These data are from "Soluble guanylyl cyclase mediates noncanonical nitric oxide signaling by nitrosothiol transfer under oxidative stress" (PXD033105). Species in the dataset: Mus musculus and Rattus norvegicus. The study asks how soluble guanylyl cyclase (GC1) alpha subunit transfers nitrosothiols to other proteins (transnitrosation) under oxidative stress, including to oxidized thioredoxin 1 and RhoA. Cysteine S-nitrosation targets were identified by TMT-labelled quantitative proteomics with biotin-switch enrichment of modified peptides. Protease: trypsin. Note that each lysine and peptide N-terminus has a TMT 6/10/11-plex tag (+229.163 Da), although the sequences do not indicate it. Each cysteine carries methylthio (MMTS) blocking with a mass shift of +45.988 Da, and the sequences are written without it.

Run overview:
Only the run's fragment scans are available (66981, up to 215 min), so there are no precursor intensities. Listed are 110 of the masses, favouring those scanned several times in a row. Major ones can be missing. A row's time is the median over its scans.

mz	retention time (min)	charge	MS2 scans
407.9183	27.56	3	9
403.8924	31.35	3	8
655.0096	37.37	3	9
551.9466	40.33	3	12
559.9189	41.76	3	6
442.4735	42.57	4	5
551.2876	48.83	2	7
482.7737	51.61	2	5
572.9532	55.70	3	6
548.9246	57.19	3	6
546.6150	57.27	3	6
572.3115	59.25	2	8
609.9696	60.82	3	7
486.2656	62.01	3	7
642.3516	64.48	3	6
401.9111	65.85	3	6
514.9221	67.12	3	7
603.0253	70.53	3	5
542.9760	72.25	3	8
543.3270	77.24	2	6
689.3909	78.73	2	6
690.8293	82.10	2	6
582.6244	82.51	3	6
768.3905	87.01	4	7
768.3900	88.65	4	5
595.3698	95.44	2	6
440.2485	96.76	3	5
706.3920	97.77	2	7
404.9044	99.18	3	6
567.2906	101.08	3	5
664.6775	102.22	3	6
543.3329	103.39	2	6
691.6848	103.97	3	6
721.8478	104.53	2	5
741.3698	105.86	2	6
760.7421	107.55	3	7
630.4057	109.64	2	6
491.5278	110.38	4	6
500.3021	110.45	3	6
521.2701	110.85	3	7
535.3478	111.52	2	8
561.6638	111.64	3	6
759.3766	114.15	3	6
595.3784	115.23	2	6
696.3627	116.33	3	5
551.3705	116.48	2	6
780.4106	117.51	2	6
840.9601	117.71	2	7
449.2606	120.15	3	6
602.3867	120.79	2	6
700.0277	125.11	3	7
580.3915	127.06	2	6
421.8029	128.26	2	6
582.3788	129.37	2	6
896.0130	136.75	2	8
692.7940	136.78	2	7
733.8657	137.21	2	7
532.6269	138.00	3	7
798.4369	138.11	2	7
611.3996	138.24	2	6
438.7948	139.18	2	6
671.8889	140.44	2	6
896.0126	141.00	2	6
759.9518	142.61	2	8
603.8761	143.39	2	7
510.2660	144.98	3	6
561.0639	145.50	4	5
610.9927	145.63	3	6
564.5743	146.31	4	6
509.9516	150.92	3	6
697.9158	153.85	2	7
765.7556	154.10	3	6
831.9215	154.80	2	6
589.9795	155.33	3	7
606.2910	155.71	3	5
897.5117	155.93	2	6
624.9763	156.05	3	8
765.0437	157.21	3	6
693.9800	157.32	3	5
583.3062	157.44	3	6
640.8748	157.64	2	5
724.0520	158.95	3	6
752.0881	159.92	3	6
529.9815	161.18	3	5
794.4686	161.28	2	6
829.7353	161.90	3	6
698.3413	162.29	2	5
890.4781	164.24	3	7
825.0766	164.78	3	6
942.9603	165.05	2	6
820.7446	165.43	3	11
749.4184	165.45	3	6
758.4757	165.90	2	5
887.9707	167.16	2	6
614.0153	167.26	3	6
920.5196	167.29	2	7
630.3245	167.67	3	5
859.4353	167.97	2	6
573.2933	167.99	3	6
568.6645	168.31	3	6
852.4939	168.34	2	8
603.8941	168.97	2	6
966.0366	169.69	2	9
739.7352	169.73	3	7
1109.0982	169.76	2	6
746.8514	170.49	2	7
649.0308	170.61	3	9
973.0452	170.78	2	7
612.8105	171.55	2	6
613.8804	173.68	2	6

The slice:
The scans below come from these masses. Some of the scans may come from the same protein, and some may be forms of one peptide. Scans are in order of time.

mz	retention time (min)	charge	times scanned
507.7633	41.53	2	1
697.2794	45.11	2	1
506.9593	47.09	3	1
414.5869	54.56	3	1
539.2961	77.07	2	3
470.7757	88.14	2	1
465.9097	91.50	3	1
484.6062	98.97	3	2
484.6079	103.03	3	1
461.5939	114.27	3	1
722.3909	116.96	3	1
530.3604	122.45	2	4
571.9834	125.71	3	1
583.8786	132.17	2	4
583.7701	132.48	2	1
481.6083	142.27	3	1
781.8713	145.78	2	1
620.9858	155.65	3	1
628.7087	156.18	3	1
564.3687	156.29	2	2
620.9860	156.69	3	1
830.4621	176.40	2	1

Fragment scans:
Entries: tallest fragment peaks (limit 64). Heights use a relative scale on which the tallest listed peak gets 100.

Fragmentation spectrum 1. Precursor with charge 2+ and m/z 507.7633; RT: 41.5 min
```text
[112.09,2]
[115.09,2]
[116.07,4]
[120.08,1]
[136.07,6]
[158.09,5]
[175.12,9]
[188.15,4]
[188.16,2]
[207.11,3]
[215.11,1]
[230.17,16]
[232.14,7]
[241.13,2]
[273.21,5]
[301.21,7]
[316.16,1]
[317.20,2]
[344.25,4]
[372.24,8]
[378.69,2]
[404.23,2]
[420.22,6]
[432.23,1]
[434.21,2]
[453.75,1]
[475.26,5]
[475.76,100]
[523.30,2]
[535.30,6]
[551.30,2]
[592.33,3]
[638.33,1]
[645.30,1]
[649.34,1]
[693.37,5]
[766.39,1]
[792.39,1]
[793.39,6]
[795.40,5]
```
Likeliest peptide: AAYGTM[Oxidation]R (0.99)
From: Cytochrome P450 1B1 (Cyp1b1, Q64678, Rattus norvegicus)
Peak annotations:
y1 +R 175.12
b1 +A 301.21
b2 +A 372.24
b3 +Y 535.30
b4 +G 592.33
b5 +T 693.37
y1-NH3 158.09
a1 273.21
a2 344.25
precursor-CH4SO 2+ 475.76
imm. R-NH3 112.09
imm. Y 136.07
cleaved tag 230.17

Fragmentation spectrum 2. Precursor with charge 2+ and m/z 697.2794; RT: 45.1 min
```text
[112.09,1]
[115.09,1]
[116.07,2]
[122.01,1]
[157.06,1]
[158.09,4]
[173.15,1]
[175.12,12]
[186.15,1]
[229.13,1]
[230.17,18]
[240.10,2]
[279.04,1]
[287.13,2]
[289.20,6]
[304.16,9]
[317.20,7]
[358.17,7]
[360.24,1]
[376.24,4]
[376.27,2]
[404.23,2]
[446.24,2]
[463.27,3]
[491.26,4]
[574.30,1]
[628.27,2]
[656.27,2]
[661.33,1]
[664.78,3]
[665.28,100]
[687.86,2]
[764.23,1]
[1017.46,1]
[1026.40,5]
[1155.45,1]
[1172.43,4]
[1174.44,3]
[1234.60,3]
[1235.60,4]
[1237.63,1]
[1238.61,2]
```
Likeliest peptide: SSSM[Oxidation]SSCEER (0.99)
From: Fasciculation and elongation protein zeta-2 (Fez2, P97578, Rattus norvegicus)
Peak annotations:
y1 +R 175.12
y2 +E 304.16
b1 +S 317.20
b2 +S 404.23
b3 +S 491.26
y1-NH3 158.09
y2-NH3 287.13
b4-CH4SO 574.30
b5-CH4SO 661.33
b8-CH4SO 1026.40
a1 289.20
a2 376.24
a3 463.27
precursor-CH4SO 2+ 665.28
imm. R-NH3 112.09
cleaved tag 230.17

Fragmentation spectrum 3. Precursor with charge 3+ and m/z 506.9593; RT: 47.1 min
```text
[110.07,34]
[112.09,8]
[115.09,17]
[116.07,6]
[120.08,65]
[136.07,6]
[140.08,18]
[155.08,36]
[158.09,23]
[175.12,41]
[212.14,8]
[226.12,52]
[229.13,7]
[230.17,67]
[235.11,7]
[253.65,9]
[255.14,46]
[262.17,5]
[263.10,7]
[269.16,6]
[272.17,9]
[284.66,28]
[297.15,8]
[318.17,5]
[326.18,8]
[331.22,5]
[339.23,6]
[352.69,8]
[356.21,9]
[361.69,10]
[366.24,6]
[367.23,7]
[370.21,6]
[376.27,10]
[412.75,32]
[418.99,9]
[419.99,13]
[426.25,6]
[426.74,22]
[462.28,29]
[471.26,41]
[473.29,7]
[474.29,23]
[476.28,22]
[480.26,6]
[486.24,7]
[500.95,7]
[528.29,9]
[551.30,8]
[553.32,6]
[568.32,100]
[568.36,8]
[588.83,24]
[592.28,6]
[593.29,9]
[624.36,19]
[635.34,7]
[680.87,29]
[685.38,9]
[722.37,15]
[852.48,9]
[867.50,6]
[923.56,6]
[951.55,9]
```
Likeliest peptide: HRESLVPGAAPR (0.99)
From: Cytochrome P450 1B1 (Cyp1b1, Q64678, Rattus norvegicus)
Peak annotations:
y1 +R 175.12
y2 +P 272.17
y5 +GAA 471.26
y6 +P 568.32
y6 2+ 284.66
y9 +SLV 867.50
b1 +H 367.23
b2 2+ +R 262.17
b4 2+ +ES 370.21
b5 +L 852.48
b5 2+ 426.74
b6 +V 951.55
b6 2+ 476.28
b8 2+ +PG 553.32
b9 2+ +A 588.83
b10 2+ +A 624.36
y1-NH3 158.09
y2-NH3 255.14
y3-NH3 326.18
b2-NH3 2+ 253.65
b3-NH3 635.34
b3-NH3 2+ 318.17
b4-NH3 722.37
b4-NH3 2+ 361.69
a1 339.23
a6 923.56
precursor-H2O 3+ 500.95
PG internal 155.08
PGA internal 226.12
PGAA internal 297.15
imm. H 110.07
imm. R-NH3 112.09
cleaved tag 230.17

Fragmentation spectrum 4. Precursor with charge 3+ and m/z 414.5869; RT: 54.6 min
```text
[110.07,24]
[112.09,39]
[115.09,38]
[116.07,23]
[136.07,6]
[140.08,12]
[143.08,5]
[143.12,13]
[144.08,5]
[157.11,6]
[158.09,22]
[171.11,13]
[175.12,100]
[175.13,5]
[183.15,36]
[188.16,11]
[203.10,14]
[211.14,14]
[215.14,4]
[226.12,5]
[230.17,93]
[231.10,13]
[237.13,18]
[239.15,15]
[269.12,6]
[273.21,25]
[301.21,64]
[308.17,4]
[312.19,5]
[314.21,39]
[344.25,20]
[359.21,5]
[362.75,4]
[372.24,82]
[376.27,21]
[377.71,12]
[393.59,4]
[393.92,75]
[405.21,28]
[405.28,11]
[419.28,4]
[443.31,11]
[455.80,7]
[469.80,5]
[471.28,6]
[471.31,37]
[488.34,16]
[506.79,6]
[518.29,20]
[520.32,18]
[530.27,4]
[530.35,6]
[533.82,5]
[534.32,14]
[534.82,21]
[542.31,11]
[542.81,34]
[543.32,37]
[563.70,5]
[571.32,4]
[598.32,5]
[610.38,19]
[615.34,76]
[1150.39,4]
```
Likeliest peptide: AAVRPITER (0.99)
From: Fasciculation and elongation protein zeta-2 (Fez2, P97578, Rattus norvegicus)
Peak annotations:
y1 +R 175.12
y3 +TE 405.21
y4 +I 518.29
y5 +P 615.34
y5 2+ 308.17
y8 2+ +AVR 471.28
b1 +A 301.21
b2 +A 372.24
b3 +V 471.31
b4 2+ +R 314.21
b6 2+ +PI 419.28
b7 2+ +T 469.80
b8 2+ +E 534.32
y1-H2O 157.11
y1-NH3 158.09
y5-NH3 598.32
y6-NH3 2+ 377.71
b4-NH3 610.38
a1 273.21
a2 344.25
a3 443.31
AV-CO internal 143.12
AV internal 171.11
PI-CO internal 183.15
TE-CO internal 203.10
PI internal 211.14
IT internal 215.14
TE internal 231.10
PIT internal 312.19
imm. R-NH3 112.09
cleaved tag 230.17

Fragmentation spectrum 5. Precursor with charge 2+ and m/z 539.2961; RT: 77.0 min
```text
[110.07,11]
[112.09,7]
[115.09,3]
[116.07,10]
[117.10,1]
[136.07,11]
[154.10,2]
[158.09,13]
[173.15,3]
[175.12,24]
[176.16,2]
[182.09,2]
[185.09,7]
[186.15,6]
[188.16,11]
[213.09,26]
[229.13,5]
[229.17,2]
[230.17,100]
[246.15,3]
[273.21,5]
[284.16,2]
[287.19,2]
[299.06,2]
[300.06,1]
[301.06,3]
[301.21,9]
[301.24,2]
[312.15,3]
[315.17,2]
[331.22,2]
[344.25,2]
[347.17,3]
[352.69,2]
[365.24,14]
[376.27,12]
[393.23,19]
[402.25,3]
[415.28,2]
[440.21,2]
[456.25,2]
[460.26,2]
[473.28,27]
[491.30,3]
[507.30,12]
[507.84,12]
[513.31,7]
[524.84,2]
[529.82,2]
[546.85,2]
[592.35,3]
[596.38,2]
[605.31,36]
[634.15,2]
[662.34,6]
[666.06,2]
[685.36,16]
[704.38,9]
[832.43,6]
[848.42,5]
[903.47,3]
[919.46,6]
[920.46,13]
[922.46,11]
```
Likeliest peptide: YPDVQAR (0.95)
From: Cytochrome P450 1B1 (Cyp1b1, Q64678, Rattus norvegicus)
Peak annotations:
y1 +R 175.12
y2 +A 246.15
y4 +VQ 473.28
y6 +PD 685.36
b1 +Y 393.23
b3 +PD 605.31
b4 +V 704.38
b5 +Q 832.43
b6 +A 903.47
y1-NH3 158.09
y2-NH3 229.13
y4-NH3 456.25
a1 365.24
PDV internal 312.15
PDVQ internal 440.21
imm. R-NH3 112.09
imm. Y 136.07
cleaved tag 230.17

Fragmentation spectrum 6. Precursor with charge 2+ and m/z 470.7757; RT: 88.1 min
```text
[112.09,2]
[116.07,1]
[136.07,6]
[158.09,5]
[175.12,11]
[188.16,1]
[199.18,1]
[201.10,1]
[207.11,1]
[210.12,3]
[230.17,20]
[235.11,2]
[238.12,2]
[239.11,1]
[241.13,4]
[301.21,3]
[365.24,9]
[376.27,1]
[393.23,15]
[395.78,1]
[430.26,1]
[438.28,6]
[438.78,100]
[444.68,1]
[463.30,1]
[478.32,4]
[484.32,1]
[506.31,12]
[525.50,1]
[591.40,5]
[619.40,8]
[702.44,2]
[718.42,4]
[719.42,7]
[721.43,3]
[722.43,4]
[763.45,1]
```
Likeliest peptide: unknown

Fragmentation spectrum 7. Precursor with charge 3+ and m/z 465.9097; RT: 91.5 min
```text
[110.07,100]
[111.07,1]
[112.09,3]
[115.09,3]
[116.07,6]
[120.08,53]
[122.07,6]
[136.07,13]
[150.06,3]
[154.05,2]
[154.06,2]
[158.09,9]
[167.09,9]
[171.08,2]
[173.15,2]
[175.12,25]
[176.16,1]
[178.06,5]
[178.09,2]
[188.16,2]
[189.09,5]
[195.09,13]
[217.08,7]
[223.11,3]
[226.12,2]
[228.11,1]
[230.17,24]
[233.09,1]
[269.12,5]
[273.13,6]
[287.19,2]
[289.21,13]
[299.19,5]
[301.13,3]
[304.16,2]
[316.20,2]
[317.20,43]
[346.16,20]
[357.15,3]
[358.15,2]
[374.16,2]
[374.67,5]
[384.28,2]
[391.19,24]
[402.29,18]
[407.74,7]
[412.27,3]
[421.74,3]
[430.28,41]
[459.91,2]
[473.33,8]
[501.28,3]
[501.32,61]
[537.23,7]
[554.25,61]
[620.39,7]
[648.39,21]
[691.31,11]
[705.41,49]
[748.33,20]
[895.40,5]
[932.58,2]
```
Likeliest peptide: SLAFGHYSER (0.99)
From: Cytochrome P450 1B1 (Cyp1b1, Q64678, Rattus norvegicus)
Peak annotations:
y1 +R 175.12
y2 +E 304.16
y3 +S 391.19
y4 +Y 554.25
y5 +H 691.31
y5 2+ 346.16
y6 +G 748.33
y6 2+ 374.67
y7 +F 895.40
b1 +S 317.20
b2 +L 430.28
b3 +A 501.32
b4 +F 648.39
b5 +G 705.41
b6 2+ +H 421.74
y1-NH3 158.09
y3-NH3 374.16
y4-NH3 537.23
b2-H2O 412.27
a1 289.21
a2 402.29
a3 473.33
a4 620.39
precursor-H2O 3+ 459.91
GH-CO internal 167.09
SE-CO internal 189.09
GH internal 195.09
SE internal 217.08
HY-CO internal 273.13
HY internal 301.13
GHY internal 358.15
imm. H 110.07
imm. R-NH3 112.09
imm. F 120.08
imm. Y 136.07
cleaved tag 230.17

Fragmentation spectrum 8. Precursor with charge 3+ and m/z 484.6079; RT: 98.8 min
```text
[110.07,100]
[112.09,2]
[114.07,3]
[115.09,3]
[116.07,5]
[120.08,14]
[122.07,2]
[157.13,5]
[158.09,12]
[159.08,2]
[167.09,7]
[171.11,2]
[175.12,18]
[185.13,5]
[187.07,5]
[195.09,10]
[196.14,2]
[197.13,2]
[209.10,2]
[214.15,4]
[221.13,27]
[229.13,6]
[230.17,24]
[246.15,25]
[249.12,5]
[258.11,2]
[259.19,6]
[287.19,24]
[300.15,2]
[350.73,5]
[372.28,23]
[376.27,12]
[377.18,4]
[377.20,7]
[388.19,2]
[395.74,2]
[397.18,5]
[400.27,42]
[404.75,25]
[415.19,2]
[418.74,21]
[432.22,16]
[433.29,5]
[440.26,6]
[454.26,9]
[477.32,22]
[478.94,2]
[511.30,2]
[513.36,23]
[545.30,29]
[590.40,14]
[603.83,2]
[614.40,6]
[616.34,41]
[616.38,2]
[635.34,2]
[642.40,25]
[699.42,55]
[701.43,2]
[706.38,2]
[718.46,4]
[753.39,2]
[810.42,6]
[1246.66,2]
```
Likeliest peptide: GLLEGHALGEAR (0.99)
From: Cytochrome P450 1B1 (Cyp1b1, Q64678, Rattus norvegicus)
Peak annotations:
y1 +R 175.12
y2 +A 246.15
y4 +GE 432.22
y5 +L 545.30
y6 +A 616.34
y7 +H 753.39
y7 2+ 377.20
y8 +G 810.42
b1 +G 287.19
b2 +L 400.27
b3 +L 513.36
b4 +E 642.40
b5 +G 699.42
b6 2+ +H 418.74
b7 2+ +A 454.26
b10 2+ +LGE 603.83
y1-NH3 158.09
y2-NH3 229.13
y4-NH3 415.19
a1 259.19
a2 372.28
a4 614.40
AL-CO internal 157.13
EG-CO internal 159.08
GH-CO internal 167.09
LG internal 171.11
AL internal 185.13
EG internal 187.07
GH internal 195.09
HA internal 209.10
GEA internal 258.11
LEG internal 300.15
imm. H 110.07
imm. R-NH3 112.09
cleaved tag 230.17

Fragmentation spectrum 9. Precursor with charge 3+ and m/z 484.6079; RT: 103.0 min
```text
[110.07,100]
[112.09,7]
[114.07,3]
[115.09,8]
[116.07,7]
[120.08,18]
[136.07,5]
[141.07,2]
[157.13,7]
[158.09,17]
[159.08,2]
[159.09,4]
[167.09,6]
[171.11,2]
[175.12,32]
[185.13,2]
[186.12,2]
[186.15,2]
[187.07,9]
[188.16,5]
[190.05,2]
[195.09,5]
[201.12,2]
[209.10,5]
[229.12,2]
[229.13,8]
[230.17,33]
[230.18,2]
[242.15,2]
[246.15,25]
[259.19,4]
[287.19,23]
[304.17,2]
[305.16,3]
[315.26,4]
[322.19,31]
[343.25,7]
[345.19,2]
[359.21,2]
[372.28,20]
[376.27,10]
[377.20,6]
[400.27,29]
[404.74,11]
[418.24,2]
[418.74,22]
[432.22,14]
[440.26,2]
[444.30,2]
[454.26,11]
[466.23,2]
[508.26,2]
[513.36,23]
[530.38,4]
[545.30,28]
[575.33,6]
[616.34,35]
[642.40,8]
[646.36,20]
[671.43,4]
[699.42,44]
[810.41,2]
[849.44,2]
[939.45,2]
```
Same precursor as scan 8, but 4 min later. Shared peaks include that scan's b7 2+, y1, y2, y4, y5, y6, y7 2+ and y8.
Likeliest peptide: GLLEGHALGEAR (0.99)
From: Cytochrome P450 1B1 (Cyp1b1, Q64678, Rattus norvegicus)
Peak annotations:
y1 +R 175.12
y2 +A 246.15
y4 +GE 432.22
y5 +L 545.30
y6 +A 616.34
y7 2+ +H 377.20
y8 +G 810.41
y9 +E 939.45
b1 +G 287.19
b2 +L 400.27
b3 +L 513.36
b4 +E 642.40
b5 +G 699.42
b6 2+ +H 418.74
b7 2+ +A 454.26
y1-NH3 158.09
y2-NH3 229.13
a1 259.19
a2 372.28
a5 671.43
AL-CO internal 157.13
EG-CO internal 159.08
GH-CO internal 167.09
LG internal 171.11
AL internal 185.13
EG internal 187.07
GH internal 195.09
HA internal 209.10
ALG internal 242.15
HAL internal 322.19
imm. H 110.07
imm. R-NH3 112.09
cleaved tag 230.17

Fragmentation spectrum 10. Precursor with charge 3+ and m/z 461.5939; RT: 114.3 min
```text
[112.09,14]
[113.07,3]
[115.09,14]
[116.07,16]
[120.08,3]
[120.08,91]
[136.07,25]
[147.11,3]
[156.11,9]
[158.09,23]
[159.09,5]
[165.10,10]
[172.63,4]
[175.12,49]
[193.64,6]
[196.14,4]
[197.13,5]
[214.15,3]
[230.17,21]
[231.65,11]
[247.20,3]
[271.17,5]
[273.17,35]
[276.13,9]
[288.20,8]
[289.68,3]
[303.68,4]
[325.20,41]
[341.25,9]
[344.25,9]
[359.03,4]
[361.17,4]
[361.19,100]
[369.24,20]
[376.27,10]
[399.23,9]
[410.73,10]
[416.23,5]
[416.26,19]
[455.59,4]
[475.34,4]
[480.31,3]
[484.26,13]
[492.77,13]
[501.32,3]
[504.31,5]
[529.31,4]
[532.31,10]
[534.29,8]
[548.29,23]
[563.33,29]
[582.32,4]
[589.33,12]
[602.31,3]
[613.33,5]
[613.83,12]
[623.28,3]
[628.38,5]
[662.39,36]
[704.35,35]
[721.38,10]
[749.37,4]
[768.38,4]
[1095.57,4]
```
Likeliest peptide: RYGDVFQIR (0.99)
From: Cytochrome P450 1B1 (Cyp1b1, Q64678, Rattus norvegicus)
Peak annotations:
y1 +R 175.12
y2 +I 288.20
y3 +Q 416.26
y4 +F 563.33
y5 +V 662.39
b1 2+ +R 193.64
b3 2+ +YG 303.68
b4 +D 721.38
b4 2+ 361.19
b5 2+ +V 410.73
b6 2+ +F 484.26
b7 +Q 1095.57
b7 2+ 548.29
y1-NH3 158.09
y2-NH3 271.17
y3-NH3 399.23
b2-NH3 532.31
b3-NH3 589.33
b4-NH3 704.35
precursor-H2O 3+ 455.59
FQ internal 276.13
imm. R-NH3 112.09
imm. F 120.08
imm. Y 136.07
cleaved tag 230.17

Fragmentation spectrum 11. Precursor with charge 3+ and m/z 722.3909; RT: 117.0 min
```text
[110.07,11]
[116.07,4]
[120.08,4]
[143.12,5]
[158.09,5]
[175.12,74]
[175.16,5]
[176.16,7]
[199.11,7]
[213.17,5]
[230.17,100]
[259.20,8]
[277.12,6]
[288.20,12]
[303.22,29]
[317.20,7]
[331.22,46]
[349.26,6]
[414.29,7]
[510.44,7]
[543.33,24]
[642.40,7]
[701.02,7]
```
Likeliest peptide: no confident match

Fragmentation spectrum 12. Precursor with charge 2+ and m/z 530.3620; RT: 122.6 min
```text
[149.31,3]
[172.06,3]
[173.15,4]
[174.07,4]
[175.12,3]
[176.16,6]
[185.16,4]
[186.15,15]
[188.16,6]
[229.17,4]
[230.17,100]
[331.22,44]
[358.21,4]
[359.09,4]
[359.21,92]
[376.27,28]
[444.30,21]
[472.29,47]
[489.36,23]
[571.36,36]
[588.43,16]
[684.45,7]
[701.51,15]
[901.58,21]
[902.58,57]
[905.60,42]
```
Likeliest peptide: no peptide assigned

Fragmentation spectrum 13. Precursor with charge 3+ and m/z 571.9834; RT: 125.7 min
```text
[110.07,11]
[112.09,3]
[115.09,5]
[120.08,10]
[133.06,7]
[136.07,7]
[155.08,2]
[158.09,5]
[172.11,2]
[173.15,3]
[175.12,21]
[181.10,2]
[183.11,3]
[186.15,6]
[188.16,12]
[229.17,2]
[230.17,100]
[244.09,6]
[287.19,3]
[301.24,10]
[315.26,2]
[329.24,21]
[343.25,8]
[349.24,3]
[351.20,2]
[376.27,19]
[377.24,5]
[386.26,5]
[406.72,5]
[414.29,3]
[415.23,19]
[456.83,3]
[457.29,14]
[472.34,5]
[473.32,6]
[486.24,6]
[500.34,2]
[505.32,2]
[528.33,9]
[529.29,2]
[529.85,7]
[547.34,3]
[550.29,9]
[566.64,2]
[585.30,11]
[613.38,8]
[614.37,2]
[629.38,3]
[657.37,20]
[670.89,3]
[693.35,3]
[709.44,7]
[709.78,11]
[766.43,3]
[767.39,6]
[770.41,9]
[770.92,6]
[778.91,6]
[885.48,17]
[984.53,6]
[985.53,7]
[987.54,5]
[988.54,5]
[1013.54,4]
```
Likeliest peptide: VQAELDQVVGRDR (0.99)
From: Cytochrome P450 1B1 (Cyp1b1, Q64678, Rattus norvegicus)
Peak annotations:
y1 +R 175.12
y6 2+ 351.20
y7 2+ +Q 415.23
y9 2+ +LD 529.29
y12 2+ +QAE 693.35
b1 +V 329.24
b2 +Q 457.29
b3 +A 528.33
b4 +E 657.37
b6 +LD 885.48
b7 +Q 1013.54
y1-NH3 158.09
y4-NH3 486.24
y5-NH3 585.30
y7-NH3 2+ 406.72
a1 301.24
a3 500.34
a4 629.38
imm. R-NH3 112.09
cleaved tag 230.17

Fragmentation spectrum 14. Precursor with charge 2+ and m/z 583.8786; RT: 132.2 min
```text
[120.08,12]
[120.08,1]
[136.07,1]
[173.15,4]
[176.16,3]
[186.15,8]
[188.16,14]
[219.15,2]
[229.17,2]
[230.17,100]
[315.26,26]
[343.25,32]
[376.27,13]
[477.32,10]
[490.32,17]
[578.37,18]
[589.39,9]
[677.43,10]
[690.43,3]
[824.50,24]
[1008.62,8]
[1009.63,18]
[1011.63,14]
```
Likeliest peptide: none found

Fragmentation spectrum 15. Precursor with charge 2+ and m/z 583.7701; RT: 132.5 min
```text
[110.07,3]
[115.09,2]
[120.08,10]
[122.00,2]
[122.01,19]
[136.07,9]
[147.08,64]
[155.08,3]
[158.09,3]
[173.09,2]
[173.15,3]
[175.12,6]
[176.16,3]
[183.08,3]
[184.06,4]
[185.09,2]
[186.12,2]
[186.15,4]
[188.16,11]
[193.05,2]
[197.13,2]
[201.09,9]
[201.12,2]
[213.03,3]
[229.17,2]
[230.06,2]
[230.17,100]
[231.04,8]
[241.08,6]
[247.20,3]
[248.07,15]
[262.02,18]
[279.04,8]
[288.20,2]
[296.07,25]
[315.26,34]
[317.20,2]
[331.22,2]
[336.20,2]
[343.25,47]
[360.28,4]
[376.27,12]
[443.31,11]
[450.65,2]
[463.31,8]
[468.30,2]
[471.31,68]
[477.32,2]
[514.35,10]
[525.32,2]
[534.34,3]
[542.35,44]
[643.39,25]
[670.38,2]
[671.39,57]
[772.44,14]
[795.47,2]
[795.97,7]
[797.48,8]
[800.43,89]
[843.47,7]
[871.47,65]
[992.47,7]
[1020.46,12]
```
Likeliest peptide: LQAEEACQ (0.99)
From: Cytochrome P450 1B1 (Cyp1b1, Q64678, Rattus norvegicus)
Peak annotations:
y1 +Q 147.08
y2 +C 296.07
b1 +L 343.25
b2 +Q 471.31
b3 +A 542.35
b4 +E 671.39
b5 +E 800.43
b6 +A 871.47
b7 +C 1020.46
y2-NH3 279.04
b3-NH3 525.32
a1 315.26
a2 443.31
a3 514.35
a4 643.39
a5 772.44
a6 843.47
a7 992.47
AE-CO internal 173.09
AE-H2O internal 183.08
AE internal 201.09
cleaved tag 230.17

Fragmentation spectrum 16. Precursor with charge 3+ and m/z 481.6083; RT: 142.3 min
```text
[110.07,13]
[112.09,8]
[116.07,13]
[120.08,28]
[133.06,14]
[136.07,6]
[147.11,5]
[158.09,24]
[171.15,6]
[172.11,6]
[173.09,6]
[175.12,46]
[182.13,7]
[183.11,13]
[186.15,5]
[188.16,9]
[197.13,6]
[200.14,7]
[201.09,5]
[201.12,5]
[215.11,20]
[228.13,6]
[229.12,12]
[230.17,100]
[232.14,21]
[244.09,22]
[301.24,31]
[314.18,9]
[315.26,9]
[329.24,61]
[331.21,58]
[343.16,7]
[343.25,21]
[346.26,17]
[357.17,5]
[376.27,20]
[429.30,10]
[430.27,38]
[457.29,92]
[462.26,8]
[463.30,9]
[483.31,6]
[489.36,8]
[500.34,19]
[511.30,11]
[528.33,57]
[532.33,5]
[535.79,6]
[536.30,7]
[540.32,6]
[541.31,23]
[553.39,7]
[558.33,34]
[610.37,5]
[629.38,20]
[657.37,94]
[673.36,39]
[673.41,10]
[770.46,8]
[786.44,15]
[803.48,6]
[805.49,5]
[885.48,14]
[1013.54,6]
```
Against scan 13, the neutral mass is about 271.13 Da lighter. Recurring here: that scan's b1, b2, b3, b4, b6, b7 and y1.
Likeliest peptide: VQAELDQVVGR (0.99)
From: Cytochrome P450 1B1 (Cyp1b1, Q64678, Rattus norvegicus)
Peak annotations:
y1 +R 175.12
y2 +G 232.14
y3 +V 331.21
y4 +V 430.27
y5 +Q 558.33
y6 +D 673.36
y7 +L 786.44
b1 +V 329.24
b2 +Q 457.29
b3 +A 528.33
b4 +E 657.37
b5 +L 770.46
b6 +D 885.48
b7 +Q 1013.54
y1-NH3 158.09
y2-NH3 215.11
y3-NH3 314.18
y5-NH3 541.31
b3-NH3 511.30
a1 301.24
a2 429.30
a3 500.34
a4 629.38
AE-CO internal 173.09
QV-CO internal 200.14
AE internal 201.09
LD-CO internal 201.12
QV internal 228.13
LD internal 229.12
DQ internal 244.09
DQV internal 343.16
LDQ internal 357.17
imm. R-NH3 112.09
cleaved tag 230.17

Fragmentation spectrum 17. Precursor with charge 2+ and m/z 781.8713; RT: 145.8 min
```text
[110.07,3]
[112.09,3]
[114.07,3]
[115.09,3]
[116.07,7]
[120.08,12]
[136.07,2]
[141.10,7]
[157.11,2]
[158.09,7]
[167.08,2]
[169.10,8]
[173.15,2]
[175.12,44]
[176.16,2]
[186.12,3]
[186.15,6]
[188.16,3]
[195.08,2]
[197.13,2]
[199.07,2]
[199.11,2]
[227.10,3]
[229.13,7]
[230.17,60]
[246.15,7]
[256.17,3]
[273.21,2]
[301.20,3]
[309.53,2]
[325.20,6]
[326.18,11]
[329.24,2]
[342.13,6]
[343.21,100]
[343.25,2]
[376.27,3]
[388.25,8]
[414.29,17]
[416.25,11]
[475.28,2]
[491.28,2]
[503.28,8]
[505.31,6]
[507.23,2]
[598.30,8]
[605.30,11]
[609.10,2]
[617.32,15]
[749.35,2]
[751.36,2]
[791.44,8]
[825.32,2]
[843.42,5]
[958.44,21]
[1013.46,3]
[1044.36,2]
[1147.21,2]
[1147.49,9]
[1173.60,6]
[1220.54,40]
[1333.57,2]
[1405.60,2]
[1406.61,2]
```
Likeliest peptide: WSNPEDFDPAR (0.99)
From: Cytochrome P450 1B1 (Cyp1b1, Q64678, Rattus norvegicus)
Peak annotations:
y1 +R 175.12
y2 +A 246.15
y3 +P 343.21
y5 +FD 605.30
y10 1147.49
b1 +W 416.25
b2 +S 503.28
b3 +N 617.32
b5 +PE 843.42
b6 +D 958.44
b8 +FD 1220.54
y1-H2O 157.11
y1-NH3 158.09
y2-NH3 229.13
y3-H2O 325.20
y3-NH3 326.18
a1 388.25
a2 475.28
PA-CO internal 141.10
PA internal 169.10
PE-CO internal 199.11
PE internal 227.10
PED internal 342.13
imm. R-NH3 112.09
imm. F 120.08
cleaved tag 230.17

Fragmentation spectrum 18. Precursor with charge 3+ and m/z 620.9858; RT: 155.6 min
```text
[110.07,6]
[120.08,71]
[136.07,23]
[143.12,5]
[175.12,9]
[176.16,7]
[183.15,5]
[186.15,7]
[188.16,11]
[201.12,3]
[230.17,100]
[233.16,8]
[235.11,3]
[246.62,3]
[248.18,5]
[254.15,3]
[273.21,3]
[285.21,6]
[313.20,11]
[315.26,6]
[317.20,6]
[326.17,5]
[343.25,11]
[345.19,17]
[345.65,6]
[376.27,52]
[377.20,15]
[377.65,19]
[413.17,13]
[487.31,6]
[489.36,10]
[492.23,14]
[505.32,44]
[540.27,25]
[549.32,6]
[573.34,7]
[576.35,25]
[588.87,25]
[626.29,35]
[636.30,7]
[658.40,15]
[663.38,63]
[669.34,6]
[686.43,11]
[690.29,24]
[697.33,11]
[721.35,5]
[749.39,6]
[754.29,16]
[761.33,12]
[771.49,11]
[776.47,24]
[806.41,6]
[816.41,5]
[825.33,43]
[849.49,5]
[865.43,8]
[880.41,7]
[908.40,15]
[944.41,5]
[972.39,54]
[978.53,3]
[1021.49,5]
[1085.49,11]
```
Likeliest peptide: DM[Oxidation]M[Oxidation]DAFILSAEK (0.99)
From: Cytochrome P450 1B1 (Cyp1b1, Q64678, Rattus norvegicus)
Peak annotations:
y1 +K 376.27
y2 +E 505.32
y3 +A 576.35
y4 +S 663.38
y5 +L 776.47
b1 +D 345.19
b2 +M[Oxidation] 492.23
b4 +M[Oxidation]D 754.29
b5 +A 825.33
b6 +F 972.39
b7 +I 1085.49
y2-H2O 487.31
b4-CH4SO 690.29
b5-CH4SO 761.33
b6-CH4SO 908.40
a1 317.20
LS internal 201.12
imm. F 120.08
cleaved tag 230.17

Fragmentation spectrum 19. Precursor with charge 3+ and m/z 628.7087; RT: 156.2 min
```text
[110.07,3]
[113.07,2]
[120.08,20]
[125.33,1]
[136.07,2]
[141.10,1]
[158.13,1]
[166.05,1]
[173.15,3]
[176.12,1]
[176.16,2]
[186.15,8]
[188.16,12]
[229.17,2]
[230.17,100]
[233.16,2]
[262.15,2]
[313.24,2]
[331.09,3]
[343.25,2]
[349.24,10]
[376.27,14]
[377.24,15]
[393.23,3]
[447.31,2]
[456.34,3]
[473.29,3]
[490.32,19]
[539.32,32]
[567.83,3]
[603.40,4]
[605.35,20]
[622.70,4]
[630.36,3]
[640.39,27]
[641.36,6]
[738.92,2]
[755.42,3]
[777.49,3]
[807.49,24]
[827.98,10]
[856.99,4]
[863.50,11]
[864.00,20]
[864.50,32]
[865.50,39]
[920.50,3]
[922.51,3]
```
Likeliest peptide: FLDKDGFINK (0.99)
From: Cytochrome P450 1B1 (Cyp1b1, Q64678, Rattus norvegicus)
Peak annotations:
y1 +K 376.27
y3 +IN 603.40
y5 +GF 807.49
y6 +D 922.51
y7 2+ +K 640.39
b1 +F 377.24
b2 +L 490.32
b3 +D 605.35
b5 2+ +KD 539.32
b6 2+ +G 567.83
b7 2+ +F 641.36
y2-NH3 473.29
a1 349.24
precursor-H2O 3+ 622.70
imm. F 120.08
cleaved tag 230.17

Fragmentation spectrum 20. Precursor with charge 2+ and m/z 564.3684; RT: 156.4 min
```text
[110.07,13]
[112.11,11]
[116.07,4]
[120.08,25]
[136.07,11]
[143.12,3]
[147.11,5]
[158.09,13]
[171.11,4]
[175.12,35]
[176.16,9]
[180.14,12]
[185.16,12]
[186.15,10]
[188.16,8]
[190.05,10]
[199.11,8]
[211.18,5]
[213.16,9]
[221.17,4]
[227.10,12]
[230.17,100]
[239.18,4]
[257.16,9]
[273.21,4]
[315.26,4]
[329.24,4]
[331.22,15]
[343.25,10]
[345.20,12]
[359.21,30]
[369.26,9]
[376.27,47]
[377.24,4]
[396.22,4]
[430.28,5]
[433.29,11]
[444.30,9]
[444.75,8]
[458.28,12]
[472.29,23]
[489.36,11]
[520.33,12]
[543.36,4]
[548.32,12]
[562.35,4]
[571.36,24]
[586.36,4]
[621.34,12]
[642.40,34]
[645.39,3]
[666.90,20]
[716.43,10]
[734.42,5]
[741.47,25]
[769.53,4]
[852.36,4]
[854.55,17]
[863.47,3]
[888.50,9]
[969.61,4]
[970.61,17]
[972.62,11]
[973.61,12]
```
Likeliest peptide: ELVAVLVR (0.99)
From: Cytochrome P450 1B1 (Cyp1b1, Q64678, Rattus norvegicus)
Peak annotations:
y1 +R 175.12
y7 769.53
b1 +E 359.21
b2 +L 472.29
b3 +V 571.36
b4 +A 642.40
b5 +V 741.47
b6 +L 854.55
y1-NH3 158.09
y2-NH3 257.16
y3-H2O 369.26
a1 331.22
a2 444.30
a3 543.36
cleaved tag 230.17

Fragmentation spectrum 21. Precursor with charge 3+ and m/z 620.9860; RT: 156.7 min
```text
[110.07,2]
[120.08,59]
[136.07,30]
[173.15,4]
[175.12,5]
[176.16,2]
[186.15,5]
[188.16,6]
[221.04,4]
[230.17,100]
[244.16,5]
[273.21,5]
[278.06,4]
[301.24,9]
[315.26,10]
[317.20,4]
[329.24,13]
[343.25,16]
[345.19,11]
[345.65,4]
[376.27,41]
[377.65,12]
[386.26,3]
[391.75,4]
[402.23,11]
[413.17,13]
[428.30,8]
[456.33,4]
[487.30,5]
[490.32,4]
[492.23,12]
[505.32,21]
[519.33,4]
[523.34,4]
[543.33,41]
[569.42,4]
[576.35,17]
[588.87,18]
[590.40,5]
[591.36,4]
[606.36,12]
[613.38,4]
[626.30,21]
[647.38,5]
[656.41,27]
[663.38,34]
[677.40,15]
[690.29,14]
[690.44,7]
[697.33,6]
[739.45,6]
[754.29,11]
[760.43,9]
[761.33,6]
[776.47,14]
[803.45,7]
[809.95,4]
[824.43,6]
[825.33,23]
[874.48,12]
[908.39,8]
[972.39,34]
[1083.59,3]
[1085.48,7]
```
The same precursor as scan 18. Shared peaks include scan 18's b5, b6, b7, y1, y2, y3, y4 and y5.
Likeliest peptide: DM[Oxidation]M[Oxidation]DAFILSAEK (0.99)
From: Cytochrome P450 1B1 (Cyp1b1, Q64678, Rattus norvegicus)
Peak annotations:
y1 +K 376.27
y2 +E 505.32
y3 +A 576.35
y4 +S 663.38
y5 +L 776.47
b1 +D 345.19
b2 +M[Oxidation] 492.23
b4 +M[Oxidation]D 754.29
b5 +A 825.33
b6 +F 972.39
b7 +I 1085.48
y2-H2O 487.30
b4-CH4SO 690.29
b5-CH4SO 761.33
b6-CH4SO 908.39
a1 317.20
imm. F 120.08
cleaved tag 230.17

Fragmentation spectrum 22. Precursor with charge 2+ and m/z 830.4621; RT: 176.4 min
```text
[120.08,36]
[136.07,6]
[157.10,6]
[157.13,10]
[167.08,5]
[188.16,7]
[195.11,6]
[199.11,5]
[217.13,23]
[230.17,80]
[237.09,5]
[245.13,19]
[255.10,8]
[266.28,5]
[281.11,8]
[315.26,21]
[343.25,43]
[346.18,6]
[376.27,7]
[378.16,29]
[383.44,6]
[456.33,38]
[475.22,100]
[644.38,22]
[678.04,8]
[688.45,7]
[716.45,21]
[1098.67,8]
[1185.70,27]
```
Likeliest peptide: LLPYPTLASPPFD (0.99)
From: TCF3 fusion partner homolog (Tfpt, Q9JMG6, Rattus norvegicus)
Peak annotations:
y2 +FD 281.11
y3 +P 378.16
y4 +P 475.22
b1 +L 343.25
b2 +L 456.33
b4 +PY 716.45
b8 1098.67
b9 +S 1185.70
a1 315.26
a4 688.45
PP internal 195.11
PT internal 199.11
PF-CO internal 217.13
PF internal 245.13
imm. F 120.08
imm. Y 136.07
cleaved tag 230.17

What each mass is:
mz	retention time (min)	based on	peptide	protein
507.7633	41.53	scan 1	AAYGTM[Oxidation]R	Cyp1b1
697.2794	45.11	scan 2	SSSM[Oxidation]SSCEER	Fez2
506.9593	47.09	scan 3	HRESLVPGAAPR	Cyp1b1
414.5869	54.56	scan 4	AAVRPITER	Fez2
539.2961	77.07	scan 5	YPDVQAR	Cyp1b1
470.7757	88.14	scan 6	unknown	-
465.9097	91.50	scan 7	SLAFGHYSER	Cyp1b1
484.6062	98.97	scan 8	GLLEGHALGEAR	Cyp1b1
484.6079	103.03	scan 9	GLLEGHALGEAR	Cyp1b1
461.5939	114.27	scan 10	RYGDVFQIR	Cyp1b1
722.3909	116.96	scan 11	unknown	-
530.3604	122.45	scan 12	unknown	-
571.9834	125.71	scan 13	VQAELDQVVGRDR	Cyp1b1
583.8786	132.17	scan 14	unknown	-
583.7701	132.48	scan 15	LQAEEACQ	Cyp1b1
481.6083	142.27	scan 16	VQAELDQVVGR	Cyp1b1
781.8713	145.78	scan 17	WSNPEDFDPAR	Cyp1b1
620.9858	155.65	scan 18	DM[Oxidation]M[Oxidation]DAFILSAEK	Cyp1b1
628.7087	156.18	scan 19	FLDKDGFINK	Cyp1b1
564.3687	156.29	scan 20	ELVAVLVR	Cyp1b1
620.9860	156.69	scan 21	DM[Oxidation]M[Oxidation]DAFILSAEK	Cyp1b1
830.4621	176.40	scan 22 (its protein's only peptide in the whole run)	LLPYPTLASPPFD	Tfpt (rests on one peptide)

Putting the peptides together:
- Scans 1, 3, 5, 7, 8, 9, 10, 13, 15, 16, 17, 18, 19, 20 and 21: 13 peptides of Cytochrome P450 1B1 (Cyp1b1, Q64678, Rattus norvegicus). These scans cover residues 80-88, 131-140, 147-153, 164-183, 279-302, 349-368, 434-454 and 536-543 of its 543 residues.
- Scans 2 and 4: 2 peptides of Fasciculation and elongation protein zeta-2 (Fez2, P97578, Rattus norvegicus). These scans cover residues 69-77 and 198-207 of its 375 residues.